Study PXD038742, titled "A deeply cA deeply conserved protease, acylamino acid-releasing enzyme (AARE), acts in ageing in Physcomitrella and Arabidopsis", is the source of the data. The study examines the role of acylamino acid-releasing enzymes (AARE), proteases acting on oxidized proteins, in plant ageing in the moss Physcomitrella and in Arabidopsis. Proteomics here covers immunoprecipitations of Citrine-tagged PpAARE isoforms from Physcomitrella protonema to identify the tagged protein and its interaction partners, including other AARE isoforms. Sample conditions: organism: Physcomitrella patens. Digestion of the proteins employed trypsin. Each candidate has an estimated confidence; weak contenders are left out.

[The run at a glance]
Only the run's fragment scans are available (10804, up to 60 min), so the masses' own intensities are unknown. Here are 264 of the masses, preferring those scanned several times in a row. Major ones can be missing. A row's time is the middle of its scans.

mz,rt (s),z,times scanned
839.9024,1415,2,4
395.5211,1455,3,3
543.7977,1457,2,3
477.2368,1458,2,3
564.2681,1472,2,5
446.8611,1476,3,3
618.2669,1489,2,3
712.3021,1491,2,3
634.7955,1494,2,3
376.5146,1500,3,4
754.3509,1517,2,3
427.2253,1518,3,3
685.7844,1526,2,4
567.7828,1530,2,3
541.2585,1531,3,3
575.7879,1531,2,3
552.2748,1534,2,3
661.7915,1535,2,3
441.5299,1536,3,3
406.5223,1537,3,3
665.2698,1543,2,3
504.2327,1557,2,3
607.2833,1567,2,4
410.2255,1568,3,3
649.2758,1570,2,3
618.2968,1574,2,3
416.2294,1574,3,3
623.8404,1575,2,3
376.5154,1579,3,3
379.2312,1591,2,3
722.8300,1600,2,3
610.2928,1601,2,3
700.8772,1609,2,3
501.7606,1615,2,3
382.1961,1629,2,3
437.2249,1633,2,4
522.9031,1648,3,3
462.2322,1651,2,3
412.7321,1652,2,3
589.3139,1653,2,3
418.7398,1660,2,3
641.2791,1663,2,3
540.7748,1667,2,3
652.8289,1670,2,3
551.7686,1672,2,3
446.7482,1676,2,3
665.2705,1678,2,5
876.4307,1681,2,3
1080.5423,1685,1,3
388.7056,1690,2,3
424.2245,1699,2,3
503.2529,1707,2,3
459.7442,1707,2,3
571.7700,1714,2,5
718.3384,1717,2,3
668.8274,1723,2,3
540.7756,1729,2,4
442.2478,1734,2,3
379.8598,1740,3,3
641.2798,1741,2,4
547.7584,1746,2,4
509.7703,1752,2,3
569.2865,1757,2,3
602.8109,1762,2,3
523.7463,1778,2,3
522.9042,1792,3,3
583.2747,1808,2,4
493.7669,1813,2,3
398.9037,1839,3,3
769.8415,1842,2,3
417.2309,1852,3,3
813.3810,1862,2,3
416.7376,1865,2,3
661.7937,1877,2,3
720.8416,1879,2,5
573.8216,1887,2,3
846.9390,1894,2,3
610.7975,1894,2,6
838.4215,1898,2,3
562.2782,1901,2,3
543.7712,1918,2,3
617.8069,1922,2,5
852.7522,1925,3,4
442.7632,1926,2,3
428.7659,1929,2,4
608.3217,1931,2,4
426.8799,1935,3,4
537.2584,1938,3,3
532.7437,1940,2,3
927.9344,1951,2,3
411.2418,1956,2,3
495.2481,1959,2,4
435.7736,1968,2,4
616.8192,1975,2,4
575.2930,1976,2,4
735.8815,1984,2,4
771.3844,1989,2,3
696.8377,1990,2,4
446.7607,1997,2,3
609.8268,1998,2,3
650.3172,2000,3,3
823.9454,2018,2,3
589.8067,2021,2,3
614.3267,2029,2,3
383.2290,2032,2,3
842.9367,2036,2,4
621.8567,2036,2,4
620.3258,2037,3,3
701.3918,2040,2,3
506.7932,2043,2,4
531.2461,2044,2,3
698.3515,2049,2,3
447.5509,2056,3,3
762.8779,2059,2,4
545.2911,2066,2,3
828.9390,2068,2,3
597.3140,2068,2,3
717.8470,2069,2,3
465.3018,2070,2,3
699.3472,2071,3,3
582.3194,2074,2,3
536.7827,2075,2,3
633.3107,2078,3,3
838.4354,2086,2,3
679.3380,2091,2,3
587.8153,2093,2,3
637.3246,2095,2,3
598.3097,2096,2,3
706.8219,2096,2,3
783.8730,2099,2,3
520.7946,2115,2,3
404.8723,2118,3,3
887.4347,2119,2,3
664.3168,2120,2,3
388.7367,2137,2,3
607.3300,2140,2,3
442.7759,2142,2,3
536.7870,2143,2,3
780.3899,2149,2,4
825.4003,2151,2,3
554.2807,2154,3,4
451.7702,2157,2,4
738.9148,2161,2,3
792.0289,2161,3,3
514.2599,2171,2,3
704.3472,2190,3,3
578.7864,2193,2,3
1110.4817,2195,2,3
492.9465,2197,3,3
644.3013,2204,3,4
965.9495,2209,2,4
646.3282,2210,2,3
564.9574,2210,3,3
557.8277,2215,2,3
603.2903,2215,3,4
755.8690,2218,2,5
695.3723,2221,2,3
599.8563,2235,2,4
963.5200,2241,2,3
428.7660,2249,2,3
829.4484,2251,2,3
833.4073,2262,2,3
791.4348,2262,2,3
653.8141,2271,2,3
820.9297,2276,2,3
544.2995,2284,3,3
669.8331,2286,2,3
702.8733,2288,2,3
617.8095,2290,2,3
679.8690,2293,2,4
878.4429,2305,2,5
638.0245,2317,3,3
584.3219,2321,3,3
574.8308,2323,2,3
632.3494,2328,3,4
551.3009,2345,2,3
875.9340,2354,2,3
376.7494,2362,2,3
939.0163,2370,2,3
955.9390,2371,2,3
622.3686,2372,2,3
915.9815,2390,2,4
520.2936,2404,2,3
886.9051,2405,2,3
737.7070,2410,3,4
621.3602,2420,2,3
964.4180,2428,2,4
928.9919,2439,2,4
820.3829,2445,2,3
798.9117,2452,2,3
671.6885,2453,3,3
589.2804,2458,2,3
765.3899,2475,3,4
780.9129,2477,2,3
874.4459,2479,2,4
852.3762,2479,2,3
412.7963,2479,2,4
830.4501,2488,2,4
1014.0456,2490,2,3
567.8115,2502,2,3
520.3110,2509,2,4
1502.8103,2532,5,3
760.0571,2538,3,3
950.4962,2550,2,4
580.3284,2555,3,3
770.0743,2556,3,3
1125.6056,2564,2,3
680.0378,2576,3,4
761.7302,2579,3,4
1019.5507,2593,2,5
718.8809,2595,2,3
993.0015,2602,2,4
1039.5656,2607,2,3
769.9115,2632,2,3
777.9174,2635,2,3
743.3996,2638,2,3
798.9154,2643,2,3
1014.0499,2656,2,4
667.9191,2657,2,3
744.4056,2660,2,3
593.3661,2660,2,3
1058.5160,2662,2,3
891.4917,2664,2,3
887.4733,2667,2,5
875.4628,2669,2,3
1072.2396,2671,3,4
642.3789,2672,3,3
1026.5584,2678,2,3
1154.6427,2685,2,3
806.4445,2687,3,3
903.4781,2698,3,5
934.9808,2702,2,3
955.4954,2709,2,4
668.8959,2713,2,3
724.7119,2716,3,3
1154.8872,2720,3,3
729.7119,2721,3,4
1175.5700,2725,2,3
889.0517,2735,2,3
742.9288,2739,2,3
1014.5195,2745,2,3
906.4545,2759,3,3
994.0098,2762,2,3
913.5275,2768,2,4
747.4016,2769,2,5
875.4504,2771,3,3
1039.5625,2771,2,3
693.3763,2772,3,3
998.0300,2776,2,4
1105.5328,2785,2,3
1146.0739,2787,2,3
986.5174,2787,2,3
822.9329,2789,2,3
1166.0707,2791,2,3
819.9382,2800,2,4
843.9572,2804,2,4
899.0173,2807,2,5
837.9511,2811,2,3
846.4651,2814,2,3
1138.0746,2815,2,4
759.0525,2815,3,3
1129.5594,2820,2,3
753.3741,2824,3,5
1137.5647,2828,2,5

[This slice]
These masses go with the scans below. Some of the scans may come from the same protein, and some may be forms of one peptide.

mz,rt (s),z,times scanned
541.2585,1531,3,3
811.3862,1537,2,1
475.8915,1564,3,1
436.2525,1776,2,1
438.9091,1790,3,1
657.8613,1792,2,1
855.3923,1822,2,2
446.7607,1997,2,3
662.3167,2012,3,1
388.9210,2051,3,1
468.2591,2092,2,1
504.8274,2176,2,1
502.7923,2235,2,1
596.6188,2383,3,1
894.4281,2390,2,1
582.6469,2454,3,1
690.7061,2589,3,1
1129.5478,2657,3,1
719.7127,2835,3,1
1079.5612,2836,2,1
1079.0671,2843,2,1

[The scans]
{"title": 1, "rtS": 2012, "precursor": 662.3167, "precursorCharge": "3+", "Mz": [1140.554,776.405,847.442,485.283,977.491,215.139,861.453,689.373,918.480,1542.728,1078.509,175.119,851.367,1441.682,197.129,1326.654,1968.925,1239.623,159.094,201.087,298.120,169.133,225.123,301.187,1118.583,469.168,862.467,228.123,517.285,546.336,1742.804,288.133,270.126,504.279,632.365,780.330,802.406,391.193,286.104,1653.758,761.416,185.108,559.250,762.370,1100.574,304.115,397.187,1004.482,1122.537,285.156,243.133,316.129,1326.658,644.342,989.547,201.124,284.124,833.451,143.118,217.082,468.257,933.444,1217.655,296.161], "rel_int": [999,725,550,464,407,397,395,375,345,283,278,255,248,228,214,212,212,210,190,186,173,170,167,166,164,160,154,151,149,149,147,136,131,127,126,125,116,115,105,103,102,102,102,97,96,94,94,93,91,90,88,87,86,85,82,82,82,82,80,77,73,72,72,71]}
Putative IDs:
1. ELAETDSVYDTEKLSER (99%)
Protein: RuBisCO large subunit-binding protein subunit alpha, chloroplastic (LOC112277020, A0A2K1IGG6, Physcomitrium patens)
Peak identities: 175.119 y1+, 215.139 a2+, 225.123 b2-H2O+, 243.133 b2+, 286.104 int TDS-H2O, 296.161 b3-H2O+, 304.115 int TDS, 391.193 y3+, 504.279 y4+, 761.416 y6+, 862.467 y7+, 977.491 y8+, 1122.537 y9-H2O+, 1140.554 y9+, 1239.623 y10+, 1326.654 y11+, 1441.682 y12+, 1542.728 y13+, 1653.758 y14-H2O+, 1742.804 y15+

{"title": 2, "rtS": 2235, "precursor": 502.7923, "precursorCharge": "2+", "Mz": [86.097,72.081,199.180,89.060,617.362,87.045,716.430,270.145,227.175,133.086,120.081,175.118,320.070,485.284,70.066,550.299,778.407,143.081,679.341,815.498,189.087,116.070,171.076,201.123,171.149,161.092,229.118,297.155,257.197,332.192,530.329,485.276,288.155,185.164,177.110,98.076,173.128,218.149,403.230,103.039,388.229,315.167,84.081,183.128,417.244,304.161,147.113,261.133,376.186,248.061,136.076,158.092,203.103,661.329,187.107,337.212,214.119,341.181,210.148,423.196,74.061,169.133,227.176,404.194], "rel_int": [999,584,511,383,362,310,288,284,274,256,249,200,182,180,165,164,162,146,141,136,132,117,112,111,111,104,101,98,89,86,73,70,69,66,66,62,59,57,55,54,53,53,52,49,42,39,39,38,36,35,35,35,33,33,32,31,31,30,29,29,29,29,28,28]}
Putative IDs:
1. LLVEFANAK (99%)
Protein: RuBisCO large subunit-binding protein subunit alpha, chloroplastic (LOC112277020, A0A2K1IGG6, Physcomitrium patens)
Peak identities: 72.081 imm. V, 84.081 imm. K-NH3, 86.097 imm. L/I, 120.081 imm. F, 147.113 y1+, 199.180 a2+, 201.123 y2-NH3+, 218.149 y2+, 227.176 b2+, 315.167 y3-NH3+, 332.192 y3+, 376.186 int VEF, 403.230 y4+, 404.194 int FANA, 550.299 y5+, 661.329 y6-H2O+, 679.341 y6+, 778.407 y7+

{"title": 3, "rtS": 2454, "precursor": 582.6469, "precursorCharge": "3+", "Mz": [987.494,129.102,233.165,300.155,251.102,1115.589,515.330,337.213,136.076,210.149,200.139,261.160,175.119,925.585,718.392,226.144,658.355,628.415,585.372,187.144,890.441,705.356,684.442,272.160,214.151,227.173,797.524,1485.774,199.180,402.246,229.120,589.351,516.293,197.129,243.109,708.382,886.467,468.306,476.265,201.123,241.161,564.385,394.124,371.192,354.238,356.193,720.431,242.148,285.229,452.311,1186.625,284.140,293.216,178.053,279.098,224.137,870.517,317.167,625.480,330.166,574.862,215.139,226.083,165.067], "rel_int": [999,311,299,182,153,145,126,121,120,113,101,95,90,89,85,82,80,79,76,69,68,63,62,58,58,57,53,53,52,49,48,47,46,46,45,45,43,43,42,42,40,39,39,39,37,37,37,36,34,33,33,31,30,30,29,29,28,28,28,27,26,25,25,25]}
Putative IDs:
1. FLADLAKPGDEIMVAR (99%)
Protein: OBG-type G domain-containing protein (LOC112291099, A0A2K1JG75, Physcomitrium patens)
Peak identities: 175.119 y1+, 233.165 a2+, 261.160 b2+, 300.155 int LAD, 371.192 int ADLA, 476.265 y4+, 589.351 y5+, 718.392 y6+, 890.441 y8+, 987.494 y9+, 1115.589 y10+, 1186.625 y11+, 1485.774 y14+

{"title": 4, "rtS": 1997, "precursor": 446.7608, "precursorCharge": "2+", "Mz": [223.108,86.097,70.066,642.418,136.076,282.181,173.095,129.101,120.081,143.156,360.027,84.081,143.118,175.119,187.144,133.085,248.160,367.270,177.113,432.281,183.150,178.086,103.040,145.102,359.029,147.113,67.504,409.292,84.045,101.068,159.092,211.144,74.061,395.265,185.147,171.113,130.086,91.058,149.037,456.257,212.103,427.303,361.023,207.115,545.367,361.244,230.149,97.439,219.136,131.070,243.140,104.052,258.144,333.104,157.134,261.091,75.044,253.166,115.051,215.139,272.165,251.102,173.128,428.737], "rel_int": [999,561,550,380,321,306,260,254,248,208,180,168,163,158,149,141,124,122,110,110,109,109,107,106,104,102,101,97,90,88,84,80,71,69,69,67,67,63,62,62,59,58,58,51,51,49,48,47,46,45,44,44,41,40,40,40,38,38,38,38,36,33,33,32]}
Putative IDs:
1. SYPLAITK (99%)
Protein: SNU114 homolog (LOC112278359, A9TEJ6, Physcomitrium patens)
Peak identities: 70.066 imm. P, 74.061 imm. T, 84.081 imm. K-NH3, 86.097 imm. L/I, 129.101 y1-H2O+, 130.086 y1-NH3+, 136.076 imm. Y, 147.113 y1+, 183.150 int PL-CO, 187.144 int IT-CO, 211.144 int PL, 215.139 int IT, 223.108 a2+, 230.149 y2-H2O+, 248.160 y2+, 251.102 b2+, 282.181 int PLA, 361.244 y3+, 395.265 int PLAI, 432.281 y4+, 545.367 y5+, 642.418 y6+

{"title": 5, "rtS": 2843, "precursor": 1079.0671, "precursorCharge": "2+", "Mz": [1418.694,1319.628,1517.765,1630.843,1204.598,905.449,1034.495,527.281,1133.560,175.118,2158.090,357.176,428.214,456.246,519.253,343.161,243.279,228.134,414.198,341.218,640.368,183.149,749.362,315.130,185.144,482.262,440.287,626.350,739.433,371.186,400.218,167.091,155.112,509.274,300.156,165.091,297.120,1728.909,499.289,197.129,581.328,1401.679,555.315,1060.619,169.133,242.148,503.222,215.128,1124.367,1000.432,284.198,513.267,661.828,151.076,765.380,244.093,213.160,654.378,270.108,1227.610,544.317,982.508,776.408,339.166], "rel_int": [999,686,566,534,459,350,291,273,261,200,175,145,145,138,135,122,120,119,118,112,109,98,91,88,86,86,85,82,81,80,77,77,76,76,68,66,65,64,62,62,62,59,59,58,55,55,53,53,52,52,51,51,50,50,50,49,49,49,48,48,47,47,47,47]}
Putative IDs:
1. LADGAVLVVDAVEGVMVNTER (99%)
Protein: SNU114 homolog (LOC112278359, A9TEJ6, Physcomitrium patens)
Peak identities: 175.118 y1+, 213.160 int VL, 228.134 int GAV, 244.093 int ADG, 284.198 int AVL, 300.156 b3+, 315.130 int ADGA, 339.166 b4-H2O+, 341.218 int GAVL, 343.161 int DGAV, 357.176 b4+, 400.218 a5+, 428.214 b5+, 499.289 a6+, 509.274 b6-H2O+, 519.253 y4+, 527.281 b6+, 640.368 b7+, 739.433 b8+, 749.362 y6+, 905.449 y8+, 1034.495 y9+, 1133.560 y10+, 1204.598 y11+, 1319.628 y12+, 1401.679 y13-NH3+, 1418.694 y13+, 1517.765 y14+, 1630.843 y15+

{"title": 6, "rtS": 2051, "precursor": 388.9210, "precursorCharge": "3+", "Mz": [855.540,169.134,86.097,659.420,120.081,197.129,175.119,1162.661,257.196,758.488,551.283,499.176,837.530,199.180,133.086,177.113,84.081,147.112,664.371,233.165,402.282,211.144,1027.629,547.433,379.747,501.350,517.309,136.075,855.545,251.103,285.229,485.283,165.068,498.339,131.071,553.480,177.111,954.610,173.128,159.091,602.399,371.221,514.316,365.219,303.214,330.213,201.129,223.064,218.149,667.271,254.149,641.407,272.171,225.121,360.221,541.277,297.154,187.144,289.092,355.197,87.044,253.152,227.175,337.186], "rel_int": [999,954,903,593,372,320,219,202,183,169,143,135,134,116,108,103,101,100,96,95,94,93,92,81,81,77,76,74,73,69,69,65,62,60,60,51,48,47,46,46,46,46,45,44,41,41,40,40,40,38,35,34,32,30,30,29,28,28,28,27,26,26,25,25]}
Putative IDs:
1. IPVPVGTVVKR (99%)
Protein: OBG-type G domain-containing protein (LOC112291099, A0A2K1JG75, Physcomitrium patens)
Peak identities: 84.081 imm. K-NH3, 86.097 imm. L/I, 169.134 int PV-CO, 175.119 y1+, 197.129 int PV, 211.144 b2+, 254.149 int PVG, 303.214 y2+, 330.213 y6++, 355.197 int PVGT, 379.747 y7++, 402.282 y3+, 501.350 y4+, 602.399 y5+, 641.407 y6-H2O+, 659.420 y6+, 758.488 y7+, 837.530 y8-H2O+, 855.540 y8+, 954.610 y9+

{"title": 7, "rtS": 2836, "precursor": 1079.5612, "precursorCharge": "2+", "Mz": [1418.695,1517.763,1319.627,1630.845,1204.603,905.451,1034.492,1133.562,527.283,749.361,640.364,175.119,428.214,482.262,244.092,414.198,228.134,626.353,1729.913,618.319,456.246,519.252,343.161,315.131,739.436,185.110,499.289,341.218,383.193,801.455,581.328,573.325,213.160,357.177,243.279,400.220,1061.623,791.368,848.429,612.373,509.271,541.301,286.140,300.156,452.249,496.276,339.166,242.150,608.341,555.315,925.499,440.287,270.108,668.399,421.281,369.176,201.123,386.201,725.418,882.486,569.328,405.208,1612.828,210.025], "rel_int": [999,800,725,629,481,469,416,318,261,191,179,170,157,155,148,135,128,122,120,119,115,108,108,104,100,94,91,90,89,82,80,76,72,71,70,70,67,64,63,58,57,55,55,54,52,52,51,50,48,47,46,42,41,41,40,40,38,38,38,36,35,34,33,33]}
Putative IDs:
1. LADGAVLVVDAVEGVMVNTER as its M+1 isotope (90%)
Protein: SNU114 homolog (LOC112278359, A9TEJ6, Physcomitrium patens)
Peak identities: 175.119 y1+, 213.160 int VL, 228.134 int GAV, 244.092 int ADG, 286.140 int VDA, 300.156 b3+, 315.131 int ADGA, 339.166 b4-H2O+, 341.218 int GAVL, 343.161 int DGAV, 357.177 b4+, 400.220 a5+, 405.208 y3+, 428.214 b5+, 499.289 a6+, 509.271 b6-H2O+, 519.252 y4+, 527.283 b6+, 612.373 a7+, 618.319 y5+, 640.364 b7+, 739.436 b8+, 749.361 y6+, 848.429 y7+, 905.451 y8+, 1034.492 y9+, 1133.562 y10+, 1204.603 y11+, 1319.627 y12+, 1418.695 y13+, 1517.763 y14+, 1612.828 y15-H2O+, 1630.845 y15+, 1729.913 y16+

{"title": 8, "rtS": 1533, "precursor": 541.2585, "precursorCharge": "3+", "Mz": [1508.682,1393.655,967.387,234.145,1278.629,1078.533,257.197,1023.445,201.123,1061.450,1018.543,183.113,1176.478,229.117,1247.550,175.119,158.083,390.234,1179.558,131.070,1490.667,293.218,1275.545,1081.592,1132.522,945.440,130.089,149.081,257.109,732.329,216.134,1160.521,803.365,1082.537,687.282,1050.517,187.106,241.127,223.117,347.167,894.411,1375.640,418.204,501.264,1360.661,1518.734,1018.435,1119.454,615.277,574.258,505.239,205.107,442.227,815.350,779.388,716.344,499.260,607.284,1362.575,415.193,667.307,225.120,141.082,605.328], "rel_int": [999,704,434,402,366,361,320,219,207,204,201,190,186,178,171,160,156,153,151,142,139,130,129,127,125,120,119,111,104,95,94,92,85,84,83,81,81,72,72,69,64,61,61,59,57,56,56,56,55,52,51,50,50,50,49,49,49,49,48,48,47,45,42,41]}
Putative IDs:
1. LDDVERDSSSQGVSK (99%)
Protein: OBG-type G domain-containing protein (LOC112291099, A0A2K1JG75, Physcomitrium patens)
Peak identities: 187.106 y4-NH3++, 201.123 a2+, 216.134 y2-H2O+, 229.117 b2+, 234.145 y2+, 390.234 y4+, 501.264 y5-NH3+, 605.328 y6+, 779.388 y8+, 894.411 y9+, 1050.517 y10+, 1179.558 y11+, 1278.629 y12+, 1375.640 y13-H2O+, 1393.655 y13+, 1490.667 y14-H2O+, 1508.682 y14+

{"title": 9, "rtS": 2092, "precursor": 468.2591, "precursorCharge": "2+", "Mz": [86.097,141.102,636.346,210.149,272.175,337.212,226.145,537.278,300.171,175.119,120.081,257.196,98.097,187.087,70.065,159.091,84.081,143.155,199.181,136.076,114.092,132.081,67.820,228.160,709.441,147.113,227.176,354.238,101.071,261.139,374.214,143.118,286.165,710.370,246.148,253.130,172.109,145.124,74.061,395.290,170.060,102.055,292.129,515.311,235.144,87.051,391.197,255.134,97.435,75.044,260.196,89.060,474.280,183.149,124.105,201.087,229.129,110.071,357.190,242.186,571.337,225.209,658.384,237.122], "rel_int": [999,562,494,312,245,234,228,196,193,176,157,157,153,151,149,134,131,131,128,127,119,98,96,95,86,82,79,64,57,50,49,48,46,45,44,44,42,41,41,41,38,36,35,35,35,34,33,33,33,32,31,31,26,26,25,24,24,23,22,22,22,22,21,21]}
Putative IDs:
1. LWVYQAR (98%)
Protein: SNU114 homolog (LOC112278359, A9TEJ6, Physcomitrium patens)
Peak identities: 86.097 imm. L/I, 101.071 imm. Q, 136.076 imm. Y, 159.091 imm. W, 175.119 y1+, 229.129 y2-NH3+, 272.175 a2+, 300.171 b2+, 357.190 y3-NH3+, 374.214 y3+, 391.197 int VYQ, 537.278 y4+, 636.346 y5+

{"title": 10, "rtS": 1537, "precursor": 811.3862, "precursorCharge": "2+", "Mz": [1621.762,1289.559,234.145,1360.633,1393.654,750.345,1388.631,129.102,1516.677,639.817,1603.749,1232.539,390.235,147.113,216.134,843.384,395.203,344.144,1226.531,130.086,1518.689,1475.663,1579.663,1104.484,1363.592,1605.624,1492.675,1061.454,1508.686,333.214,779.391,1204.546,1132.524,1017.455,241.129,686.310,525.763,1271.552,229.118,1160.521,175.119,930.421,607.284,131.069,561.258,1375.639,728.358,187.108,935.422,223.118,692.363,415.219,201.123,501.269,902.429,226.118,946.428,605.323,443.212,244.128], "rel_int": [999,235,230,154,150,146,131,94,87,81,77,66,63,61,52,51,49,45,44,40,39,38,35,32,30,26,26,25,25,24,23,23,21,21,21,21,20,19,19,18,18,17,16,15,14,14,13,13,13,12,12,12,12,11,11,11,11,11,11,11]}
The same neutral mass as scan 8, at another charge and at about the same time. Recurring here: that scan's b2+, y2+, y4+, y6+, y8+, y13+ and y14+.
Putative IDs:
1. LDDVERDSSSQGVSK (99%)
Protein: OBG-type G domain-containing protein (LOC112291099, A0A2K1JG75, Physcomitrium patens)
Peak identities: 129.102 y1-H2O+, 130.086 y1-NH3+, 147.113 y1+, 187.108 int VS, 201.123 a2+, 216.134 y2-H2O+, 226.118 int GVS-H2O, 229.118 b2+, 234.145 y2+, 244.128 int GVS, 333.214 y3+, 344.144 b3+, 390.235 y4+, 415.219 a4+, 443.212 b4+, 501.269 y5-NH3+, 525.763 y10++, 605.323 y6+, 639.817 y12++, 686.310 b13-NH3++, 692.363 y7+, 728.358 b6+, 779.391 y8+, 843.384 b7+, 930.421 b8+, 1017.455 b9+, 1104.484 b10+, 1204.546 a11+, 1232.539 b11+, 1271.552 b12-H2O+, 1289.559 b12+, 1360.633 a13+, 1375.639 y13-H2O+, 1388.631 b13+, 1393.654 y13+, 1475.663 b14+, 1508.686 y14+, 1621.762 prec+

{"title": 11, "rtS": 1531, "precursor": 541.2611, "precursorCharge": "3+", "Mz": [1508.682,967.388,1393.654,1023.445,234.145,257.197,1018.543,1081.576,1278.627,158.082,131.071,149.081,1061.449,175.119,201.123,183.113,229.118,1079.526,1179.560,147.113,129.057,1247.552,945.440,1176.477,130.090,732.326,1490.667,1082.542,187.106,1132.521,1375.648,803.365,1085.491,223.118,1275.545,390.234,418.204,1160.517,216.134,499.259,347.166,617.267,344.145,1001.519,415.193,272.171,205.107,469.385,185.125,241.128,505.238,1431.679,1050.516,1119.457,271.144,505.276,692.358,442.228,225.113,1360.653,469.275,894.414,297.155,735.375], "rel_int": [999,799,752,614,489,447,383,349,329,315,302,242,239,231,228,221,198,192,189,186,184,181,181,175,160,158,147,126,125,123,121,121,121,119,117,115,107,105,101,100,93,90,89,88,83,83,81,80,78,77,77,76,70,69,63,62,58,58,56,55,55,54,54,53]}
Same neutral mass as scan 10, in a different charge state and at about the same time. Shared peaks include scan 10's b2+, b3+, y1+, y2+, y4+, y7+, y13+ and y14+.
Putative IDs:
1. LDDVERDSSSQGVSK (99%)
Protein: OBG-type G domain-containing protein (LOC112291099, A0A2K1JG75, Physcomitrium patens)
Peak identities: 147.113 y1+, 187.106 y4-NH3++, 201.123 a2+, 216.134 y2-H2O+, 229.118 b2+, 234.145 y2+, 344.145 b3+, 390.234 y4+, 692.358 y7+, 894.414 y9+, 1050.516 y10+, 1179.560 y11+, 1278.627 y12+, 1375.648 y13-H2O+, 1393.654 y13+, 1490.667 y14-H2O+, 1508.682 y14+

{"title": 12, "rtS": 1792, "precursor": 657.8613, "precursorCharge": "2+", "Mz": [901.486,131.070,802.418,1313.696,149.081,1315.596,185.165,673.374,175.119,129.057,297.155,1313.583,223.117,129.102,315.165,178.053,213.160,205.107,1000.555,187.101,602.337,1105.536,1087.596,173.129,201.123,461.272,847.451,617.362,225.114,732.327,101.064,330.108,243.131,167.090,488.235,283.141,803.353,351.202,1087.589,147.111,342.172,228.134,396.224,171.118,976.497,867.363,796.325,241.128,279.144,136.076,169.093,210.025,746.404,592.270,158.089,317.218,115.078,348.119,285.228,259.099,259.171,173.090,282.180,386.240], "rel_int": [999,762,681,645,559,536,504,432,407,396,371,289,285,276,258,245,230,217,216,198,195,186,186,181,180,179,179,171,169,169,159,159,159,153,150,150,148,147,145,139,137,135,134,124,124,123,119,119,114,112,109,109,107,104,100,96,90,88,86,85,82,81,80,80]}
Putative IDs:
1. GGISVVEAANNKR (99%)
Protein: OBG-type G domain-containing protein (LOC112291099, A0A2K1JG75, Physcomitrium patens)
Peak identities: 175.119 y1+, 228.134 b3+, 297.155 b4-H2O+, 315.165 b4+, 396.224 b5-H2O+, 602.337 y5+, 673.374 y6+, 802.418 y7+, 901.486 y8+, 1000.555 y9+, 1087.589 y10+

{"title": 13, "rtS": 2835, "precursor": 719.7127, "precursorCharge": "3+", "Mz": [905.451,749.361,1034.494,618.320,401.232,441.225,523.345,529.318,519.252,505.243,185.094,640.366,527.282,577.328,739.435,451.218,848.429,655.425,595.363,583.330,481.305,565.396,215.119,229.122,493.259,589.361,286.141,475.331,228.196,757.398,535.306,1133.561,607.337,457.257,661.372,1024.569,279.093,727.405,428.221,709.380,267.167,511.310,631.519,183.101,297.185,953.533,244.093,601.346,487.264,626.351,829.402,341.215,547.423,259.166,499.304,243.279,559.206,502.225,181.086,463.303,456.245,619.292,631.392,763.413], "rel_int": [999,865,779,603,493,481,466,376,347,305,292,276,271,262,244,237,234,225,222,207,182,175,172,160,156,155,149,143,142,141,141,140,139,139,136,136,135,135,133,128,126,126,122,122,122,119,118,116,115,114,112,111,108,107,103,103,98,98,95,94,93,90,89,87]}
The same neutral mass as scan 5, in a different charge state and at about the same time. Recurring here: that scan's b6+, b7+, b8+, y4+, y6+, y8+, y9+ and y10+.
Putative IDs:
1. LADGAVLVVDAVEGVMVNTER (99%)
Protein: SNU114 homolog (LOC112278359, A9TEJ6, Physcomitrium patens)
Peak identities: 244.093 int ADG, 286.141 int VDA, 502.225 y4-NH3+, 519.252 y4+, 527.282 b6+, 618.320 y5+, 640.366 b7+, 739.435 b8+, 749.361 y6+, 848.429 y7+, 905.451 y8+, 953.533 b10+, 1024.569 b11+, 1034.494 y9+, 1133.561 y10+

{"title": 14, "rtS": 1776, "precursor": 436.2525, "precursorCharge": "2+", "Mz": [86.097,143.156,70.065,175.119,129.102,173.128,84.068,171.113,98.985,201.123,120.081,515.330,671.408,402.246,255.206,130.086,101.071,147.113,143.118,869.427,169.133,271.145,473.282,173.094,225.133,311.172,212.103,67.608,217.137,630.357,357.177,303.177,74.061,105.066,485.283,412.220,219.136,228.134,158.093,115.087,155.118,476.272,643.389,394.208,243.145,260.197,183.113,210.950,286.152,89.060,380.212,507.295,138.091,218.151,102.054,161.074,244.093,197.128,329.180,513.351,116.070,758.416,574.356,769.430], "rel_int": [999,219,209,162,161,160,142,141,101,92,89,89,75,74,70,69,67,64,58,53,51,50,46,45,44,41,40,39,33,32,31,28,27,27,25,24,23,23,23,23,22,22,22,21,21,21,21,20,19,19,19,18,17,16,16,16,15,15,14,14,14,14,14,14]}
Putative IDs:
1. IGADIVQR (99%)
Protein: RuBisCO large subunit-binding protein subunit alpha, chloroplastic (LOC112277020, A0A2K1IGG6, Physcomitrium patens)
Peak identities: 86.097 imm. L/I, 101.071 imm. Q, 143.118 a2+, 158.093 y1-NH3+, 171.113 b2+, 175.119 y1+, 244.093 int GAD, 286.152 y2-NH3+, 303.177 y2+, 329.180 a4+, 357.177 b4+, 402.246 y3+, 515.330 y4+, 630.357 y5+, 758.416 y7+

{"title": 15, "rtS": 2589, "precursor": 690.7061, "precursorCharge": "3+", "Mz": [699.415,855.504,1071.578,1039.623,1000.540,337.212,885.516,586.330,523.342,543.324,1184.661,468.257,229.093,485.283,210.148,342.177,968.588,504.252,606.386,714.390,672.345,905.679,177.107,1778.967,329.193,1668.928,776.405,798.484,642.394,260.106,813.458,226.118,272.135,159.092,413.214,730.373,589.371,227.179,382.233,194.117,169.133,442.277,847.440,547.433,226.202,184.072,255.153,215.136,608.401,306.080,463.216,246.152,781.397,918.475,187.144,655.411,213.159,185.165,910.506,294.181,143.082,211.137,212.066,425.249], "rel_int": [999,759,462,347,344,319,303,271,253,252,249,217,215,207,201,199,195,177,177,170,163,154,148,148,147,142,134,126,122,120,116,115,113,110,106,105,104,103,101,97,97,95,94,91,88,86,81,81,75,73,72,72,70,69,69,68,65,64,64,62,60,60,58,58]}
Putative IDs:
1. AAMQAGIDKLADSVGVTLGPR (99%)
Protein: RuBisCO large subunit-binding protein subunit alpha, chloroplastic (LOC112277020, A0A2K1IGG6, Physcomitrium patens)
Peak identities: 143.082 b2+, 329.193 y3+, 425.249 y4-NH3+, 442.277 y4+, 543.324 y5+, 642.394 y6+, 699.415 y7+, 714.390 y14++, 798.484 y8+, 885.516 y9+, 1000.540 y10+, 1071.578 y11+, 1184.661 y12+, 1668.928 y17+, 1778.967 y18-H2O+

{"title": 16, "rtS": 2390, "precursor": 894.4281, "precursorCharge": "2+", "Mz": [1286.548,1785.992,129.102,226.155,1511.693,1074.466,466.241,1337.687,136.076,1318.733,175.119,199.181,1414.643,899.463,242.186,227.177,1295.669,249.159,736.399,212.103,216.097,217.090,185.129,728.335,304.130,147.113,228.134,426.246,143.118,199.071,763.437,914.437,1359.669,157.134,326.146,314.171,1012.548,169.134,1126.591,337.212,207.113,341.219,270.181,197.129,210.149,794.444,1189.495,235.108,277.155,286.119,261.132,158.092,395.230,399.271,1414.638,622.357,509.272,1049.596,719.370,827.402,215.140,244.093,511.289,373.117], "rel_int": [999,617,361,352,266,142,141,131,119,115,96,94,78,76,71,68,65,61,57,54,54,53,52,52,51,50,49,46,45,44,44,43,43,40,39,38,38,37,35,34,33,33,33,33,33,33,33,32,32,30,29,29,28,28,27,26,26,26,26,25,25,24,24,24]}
Putative IDs:
1. LYPKPDC(cam)SVFDSFGR (99%)
Protein: SNU114 homolog (LOC112278359, A9TEJ6, Physcomitrium patens)
Peak identities: 136.076 imm. Y, 158.092 y1-NH3+, 175.119 y1+, 249.159 a2+, 277.155 b2+, 373.117 int PDC(cam), 466.241 y4+, 728.335 y6+, 827.402 y7+, 914.437 y8+, 1074.466 y9+, 1189.495 y10+, 1286.548 y11+, 1414.643 y12+, 1511.693 y13+

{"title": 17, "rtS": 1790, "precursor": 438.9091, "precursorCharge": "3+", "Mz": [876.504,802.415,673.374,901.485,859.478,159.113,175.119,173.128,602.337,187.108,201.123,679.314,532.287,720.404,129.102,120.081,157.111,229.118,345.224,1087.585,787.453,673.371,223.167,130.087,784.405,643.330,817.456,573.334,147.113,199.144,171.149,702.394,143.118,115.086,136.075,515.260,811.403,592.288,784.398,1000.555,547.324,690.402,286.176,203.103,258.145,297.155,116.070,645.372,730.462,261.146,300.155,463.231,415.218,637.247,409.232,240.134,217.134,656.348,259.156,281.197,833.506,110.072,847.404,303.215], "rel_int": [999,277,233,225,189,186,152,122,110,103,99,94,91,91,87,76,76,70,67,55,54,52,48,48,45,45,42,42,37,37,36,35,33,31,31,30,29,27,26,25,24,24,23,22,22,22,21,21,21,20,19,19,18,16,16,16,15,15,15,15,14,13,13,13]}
Same neutral mass as scan 12, at another charge and at about the same time. The peaks in common include that scan's y1+, y5+, y6+, y7+, y8+, y9+ and y10+.
Putative IDs:
1. GGISVVEAANNKR (99%)
Protein: OBG-type G domain-containing protein (LOC112291099, A0A2K1JG75, Physcomitrium patens)
Peak identities: 175.119 y1+, 240.134 int GIS-H2O, 258.145 int GIS, 286.176 int SVV, 297.155 b4-H2O+, 300.155 int VEA, 303.215 y2+, 415.218 int SVVE, 602.337 y5+, 656.348 y6-NH3+, 673.374 y6+, 802.415 y7+, 901.485 y8+, 1000.555 y9+, 1087.585 y10+

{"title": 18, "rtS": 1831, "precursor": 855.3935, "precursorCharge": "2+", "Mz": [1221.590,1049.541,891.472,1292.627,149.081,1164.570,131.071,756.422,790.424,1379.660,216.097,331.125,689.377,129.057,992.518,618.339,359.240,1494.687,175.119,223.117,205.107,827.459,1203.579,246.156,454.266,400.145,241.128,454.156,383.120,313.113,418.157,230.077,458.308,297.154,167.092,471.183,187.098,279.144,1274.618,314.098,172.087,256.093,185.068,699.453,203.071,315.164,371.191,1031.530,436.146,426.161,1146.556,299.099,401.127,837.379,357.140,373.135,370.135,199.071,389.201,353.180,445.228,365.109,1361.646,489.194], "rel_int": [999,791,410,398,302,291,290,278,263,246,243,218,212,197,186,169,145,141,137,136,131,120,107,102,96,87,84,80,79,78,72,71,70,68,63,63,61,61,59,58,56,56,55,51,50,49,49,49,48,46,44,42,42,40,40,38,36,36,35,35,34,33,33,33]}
Putative IDs:
1. TNDSAGDGTTTAC(cam)VLAR (99%)
Protein: RuBisCO large subunit-binding protein subunit alpha, chloroplastic (LOC112277020, A0A2K1IGG6, Physcomitrium patens)
Peak identities: 175.119 y1+, 199.071 b2-NH3+, 216.097 b2+, 230.077 int ND, 246.156 y2+, 313.113 b3-H2O+, 314.098 b3-NH3+, 331.125 b3+, 359.240 y3+, 400.145 b4-H2O+, 401.127 b4-NH3+, 418.157 b4+, 458.308 y4+, 471.183 b5-H2O+, 489.194 b5+, 618.339 y5+, 689.377 y6+, 790.424 y7+, 891.472 y8+, 992.518 y9+, 1031.530 y10-H2O+, 1049.541 y10+, 1146.556 y11-H2O+, 1164.570 y11+, 1203.579 y12-H2O+, 1221.590 y12+, 1274.618 y13-H2O+, 1292.627 y13+, 1361.646 y14-H2O+, 1379.660 y14+, 1494.687 y15+

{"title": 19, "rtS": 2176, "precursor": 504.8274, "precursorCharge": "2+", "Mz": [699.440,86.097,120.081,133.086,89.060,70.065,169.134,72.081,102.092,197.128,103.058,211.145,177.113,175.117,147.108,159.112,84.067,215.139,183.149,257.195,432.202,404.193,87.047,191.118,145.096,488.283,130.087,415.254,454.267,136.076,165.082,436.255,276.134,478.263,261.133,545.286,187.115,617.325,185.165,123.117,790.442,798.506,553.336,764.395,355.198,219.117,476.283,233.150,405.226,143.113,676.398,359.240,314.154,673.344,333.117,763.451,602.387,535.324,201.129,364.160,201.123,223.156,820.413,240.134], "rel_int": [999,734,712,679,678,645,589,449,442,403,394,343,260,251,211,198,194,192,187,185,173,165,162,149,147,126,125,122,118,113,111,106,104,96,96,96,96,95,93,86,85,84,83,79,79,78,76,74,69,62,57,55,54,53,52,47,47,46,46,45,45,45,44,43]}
Relative to scan 6, the neutral mass is about 156.10 Da lighter. Shared peaks include that scan's b2+. Shifted by that mass: scan 6's y7+ to 602.387 (y6+ here), y8+ to 699.440 (y7+ here), y9+ to 798.506 (y8+ here).
Putative IDs:
1. IPVPVGTVVK (90%)
Protein: OBG-type G domain-containing protein (LOC112291099, A0A2K1JG75, Physcomitrium patens)
Peak identities: 70.065 imm. P, 72.081 imm. V, 86.097 imm. L/I, 130.087 y1-NH3+, 183.149 a2+, 211.145 b2+, 355.198 int PVGT, 454.267 int PVGTV, 553.336 int PVGTVV, 602.387 y6+, 699.440 y7+, 798.506 y8+

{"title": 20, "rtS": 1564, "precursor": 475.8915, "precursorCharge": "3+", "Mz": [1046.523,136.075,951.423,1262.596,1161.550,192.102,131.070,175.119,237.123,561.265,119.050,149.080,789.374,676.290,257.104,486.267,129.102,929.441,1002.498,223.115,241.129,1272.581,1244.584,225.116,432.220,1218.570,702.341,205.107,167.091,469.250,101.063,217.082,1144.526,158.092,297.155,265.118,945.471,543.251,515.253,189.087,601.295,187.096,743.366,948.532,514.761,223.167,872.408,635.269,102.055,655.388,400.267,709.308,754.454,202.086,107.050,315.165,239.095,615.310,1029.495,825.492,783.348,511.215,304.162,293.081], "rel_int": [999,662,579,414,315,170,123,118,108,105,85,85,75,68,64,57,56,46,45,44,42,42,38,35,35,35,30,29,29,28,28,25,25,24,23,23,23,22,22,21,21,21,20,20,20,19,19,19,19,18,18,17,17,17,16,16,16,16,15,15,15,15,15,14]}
Putative IDs:
1. YTDTRIDEQER (99%)
Protein: SNU114 homolog (LOC112278359, A9TEJ6, Physcomitrium patens)
Peak identities: 102.055 imm. E, 136.075 imm. Y, 158.092 y1-NH3+, 175.119 y1+, 189.087 int TD-CO, 217.082 int TD, 237.123 a2+, 265.118 b2+, 304.162 y2+, 432.220 y3+, 486.267 int DTRI, 514.761 y8-H2O++, 515.253 y8-NH3++, 543.251 y4-H2O+, 561.265 y4+, 676.290 y5+, 789.374 y6+, 945.471 y7+, 1029.495 y8-NH3+, 1046.523 y8+, 1144.526 y9-NH3+, 1161.550 y9+, 1244.584 y10-H2O+, 1262.596 y10+

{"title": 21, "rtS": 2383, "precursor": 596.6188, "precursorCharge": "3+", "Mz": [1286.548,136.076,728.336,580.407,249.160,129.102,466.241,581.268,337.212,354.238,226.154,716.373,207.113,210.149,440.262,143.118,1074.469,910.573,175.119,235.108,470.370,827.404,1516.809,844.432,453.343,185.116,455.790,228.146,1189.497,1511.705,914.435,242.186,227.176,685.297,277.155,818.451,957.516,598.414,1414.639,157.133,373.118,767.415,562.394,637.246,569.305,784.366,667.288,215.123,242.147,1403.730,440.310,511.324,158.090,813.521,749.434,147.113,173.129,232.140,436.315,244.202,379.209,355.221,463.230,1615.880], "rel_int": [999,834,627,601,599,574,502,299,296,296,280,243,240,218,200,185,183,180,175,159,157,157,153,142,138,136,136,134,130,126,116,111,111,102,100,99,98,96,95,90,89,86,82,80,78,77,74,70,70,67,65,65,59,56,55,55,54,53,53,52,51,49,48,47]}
Same neutral mass as scan 16, in a different charge state and at about the same time. The peaks in common include scan 16's y6+, y7+, y8+, y9+, y10+, y11+, y12+ and y13+.
Putative IDs:
1. LYPKPDC(cam)SVFDSFGR (99%)
Protein: SNU114 homolog (LOC112278359, A9TEJ6, Physcomitrium patens)
Peak identities: 136.076 imm. Y, 158.090 y1-NH3+, 175.119 y1+, 207.113 int SF-CO, 226.154 int PK, 232.140 y2+, 235.108 int SF, 249.160 a2+, 277.155 b2+, 373.118 int PDC(cam), 379.209 y3+, 466.241 y4+, 581.268 y5+, 685.297 int PKPDC(cam)S, 728.336 y6+, 827.404 y7+, 914.435 y8+, 1074.469 y9+, 1189.497 y10+, 1286.548 y11+, 1414.639 y12+, 1511.705 y13+

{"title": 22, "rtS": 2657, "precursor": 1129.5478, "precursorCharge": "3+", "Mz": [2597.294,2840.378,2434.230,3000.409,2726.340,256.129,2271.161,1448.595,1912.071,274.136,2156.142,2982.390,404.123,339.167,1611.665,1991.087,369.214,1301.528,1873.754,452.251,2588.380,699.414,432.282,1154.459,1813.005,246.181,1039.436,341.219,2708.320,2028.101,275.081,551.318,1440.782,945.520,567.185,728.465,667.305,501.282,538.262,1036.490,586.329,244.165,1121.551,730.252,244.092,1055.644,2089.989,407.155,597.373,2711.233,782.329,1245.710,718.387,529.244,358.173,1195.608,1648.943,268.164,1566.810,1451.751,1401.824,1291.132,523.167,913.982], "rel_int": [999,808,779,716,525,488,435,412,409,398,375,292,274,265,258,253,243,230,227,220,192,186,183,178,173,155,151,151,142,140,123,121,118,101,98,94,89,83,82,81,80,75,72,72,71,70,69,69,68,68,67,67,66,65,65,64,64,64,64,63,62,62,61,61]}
Putative IDs:
1. TATLC(cam)NEYYDEDVYTFRPLQFNTLSVVK (99%)
Protein: SNU114 homolog (LOC112278359, A9TEJ6, Physcomitrium patens)
Peak identities: 244.092 int NE, 246.181 y2+, 256.129 b3-H2O+, 274.136 b3+, 275.081 int C(cam)N, 369.214 b4-H2O+, 404.123 int C(cam)NE, 407.155 int NEY, 432.282 y4+, 523.167 int YDED, 529.244 b5-H2O+, 567.185 int C(cam)NEY, 1245.710 y11+, 1401.824 y12+, 1813.005 y15+, 1912.071 y16+, 2156.142 y18+, 2271.161 y19+, 2434.230 y20+, 2597.294 y21+, 2708.320 y22-H2O+, 2726.340 y22+, 2840.378 y23+, 2982.390 y24-H2O+, 3000.409 y24+

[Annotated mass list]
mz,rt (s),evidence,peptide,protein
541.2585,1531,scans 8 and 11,LDDVERDSSSQGVSK,OBG-type G domain-containing protein (A0A2K1JG75)
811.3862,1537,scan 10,LDDVERDSSSQGVSK,OBG-type G domain-containing protein (A0A2K1JG75)
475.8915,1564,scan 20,YTDTRIDEQER,SNU114 homolog (A9TEJ6)
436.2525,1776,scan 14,IGADIVQR,"RuBisCO large subunit-binding protein subunit alpha, chloroplastic (A0A2K1IGG6)"
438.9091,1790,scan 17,GGISVVEAANNKR,OBG-type G domain-containing protein (A0A2K1JG75)
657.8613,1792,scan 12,GGISVVEAANNKR,OBG-type G domain-containing protein (A0A2K1JG75)
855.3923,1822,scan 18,TNDSAGDGTTTAC(cam)VLAR,"RuBisCO large subunit-binding protein subunit alpha, chloroplastic (A0A2K1IGG6)"
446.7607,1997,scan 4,SYPLAITK,SNU114 homolog (A9TEJ6)
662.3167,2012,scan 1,ELAETDSVYDTEKLSER,"RuBisCO large subunit-binding protein subunit alpha, chloroplastic (A0A2K1IGG6)"
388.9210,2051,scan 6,IPVPVGTVVKR,OBG-type G domain-containing protein (A0A2K1JG75)
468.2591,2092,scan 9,LWVYQAR,SNU114 homolog (A9TEJ6)
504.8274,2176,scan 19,IPVPVGTVVK,OBG-type G domain-containing protein (A0A2K1JG75)
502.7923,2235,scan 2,LLVEFANAK,"RuBisCO large subunit-binding protein subunit alpha, chloroplastic (A0A2K1IGG6)"
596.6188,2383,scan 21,LYPKPDC(cam)SVFDSFGR,SNU114 homolog (A9TEJ6)
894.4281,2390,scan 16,LYPKPDC(cam)SVFDSFGR,SNU114 homolog (A9TEJ6)
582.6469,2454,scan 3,FLADLAKPGDEIMVAR,OBG-type G domain-containing protein (A0A2K1JG75)
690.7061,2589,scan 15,AAMQAGIDKLADSVGVTLGPR,"RuBisCO large subunit-binding protein subunit alpha, chloroplastic (A0A2K1IGG6)"
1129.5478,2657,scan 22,TATLC(cam)NEYYDEDVYTFRPLQFNTLSVVK,SNU114 homolog (A9TEJ6)
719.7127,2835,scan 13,LADGAVLVVDAVEGVMVNTER,SNU114 homolog (A9TEJ6)
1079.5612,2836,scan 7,LADGAVLVVDAVEGVMVNTER as its M+1 isotope,SNU114 homolog (A9TEJ6)
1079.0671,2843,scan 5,LADGAVLVVDAVEGVMVNTER,SNU114 homolog (A9TEJ6)

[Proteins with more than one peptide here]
- Scans 1, 2, 14, 15 and 18: 5 peptides of RuBisCO large subunit-binding protein subunit alpha, chloroplastic (LOC112277020, A0A2K1IGG6, Physcomitrium patens). These scans cover residues 79-99, 145-161, 275-283, 416-432 and 504-511 of its 607 residues.
- Scans 3, 6, 8, 10, 11, 12, 17 and 19: 5 peptides of OBG-type G domain-containing protein (LOC112291099, A0A2K1JG75, Physcomitrium patens). These scans cover residues 198-208, 214-229, 233-245 and 453-467 of its 548 residues.
- Scans 4, 5, 7, 9, 13, 16, 20, 21 and 22: 6 peptides of SNU114 homolog (LOC112278359, A9TEJ6, Physcomitrium patens). These scans cover residues 174-184, 228-248, 491-505, 540-546, 572-599 and 623-630 of its 982 residues.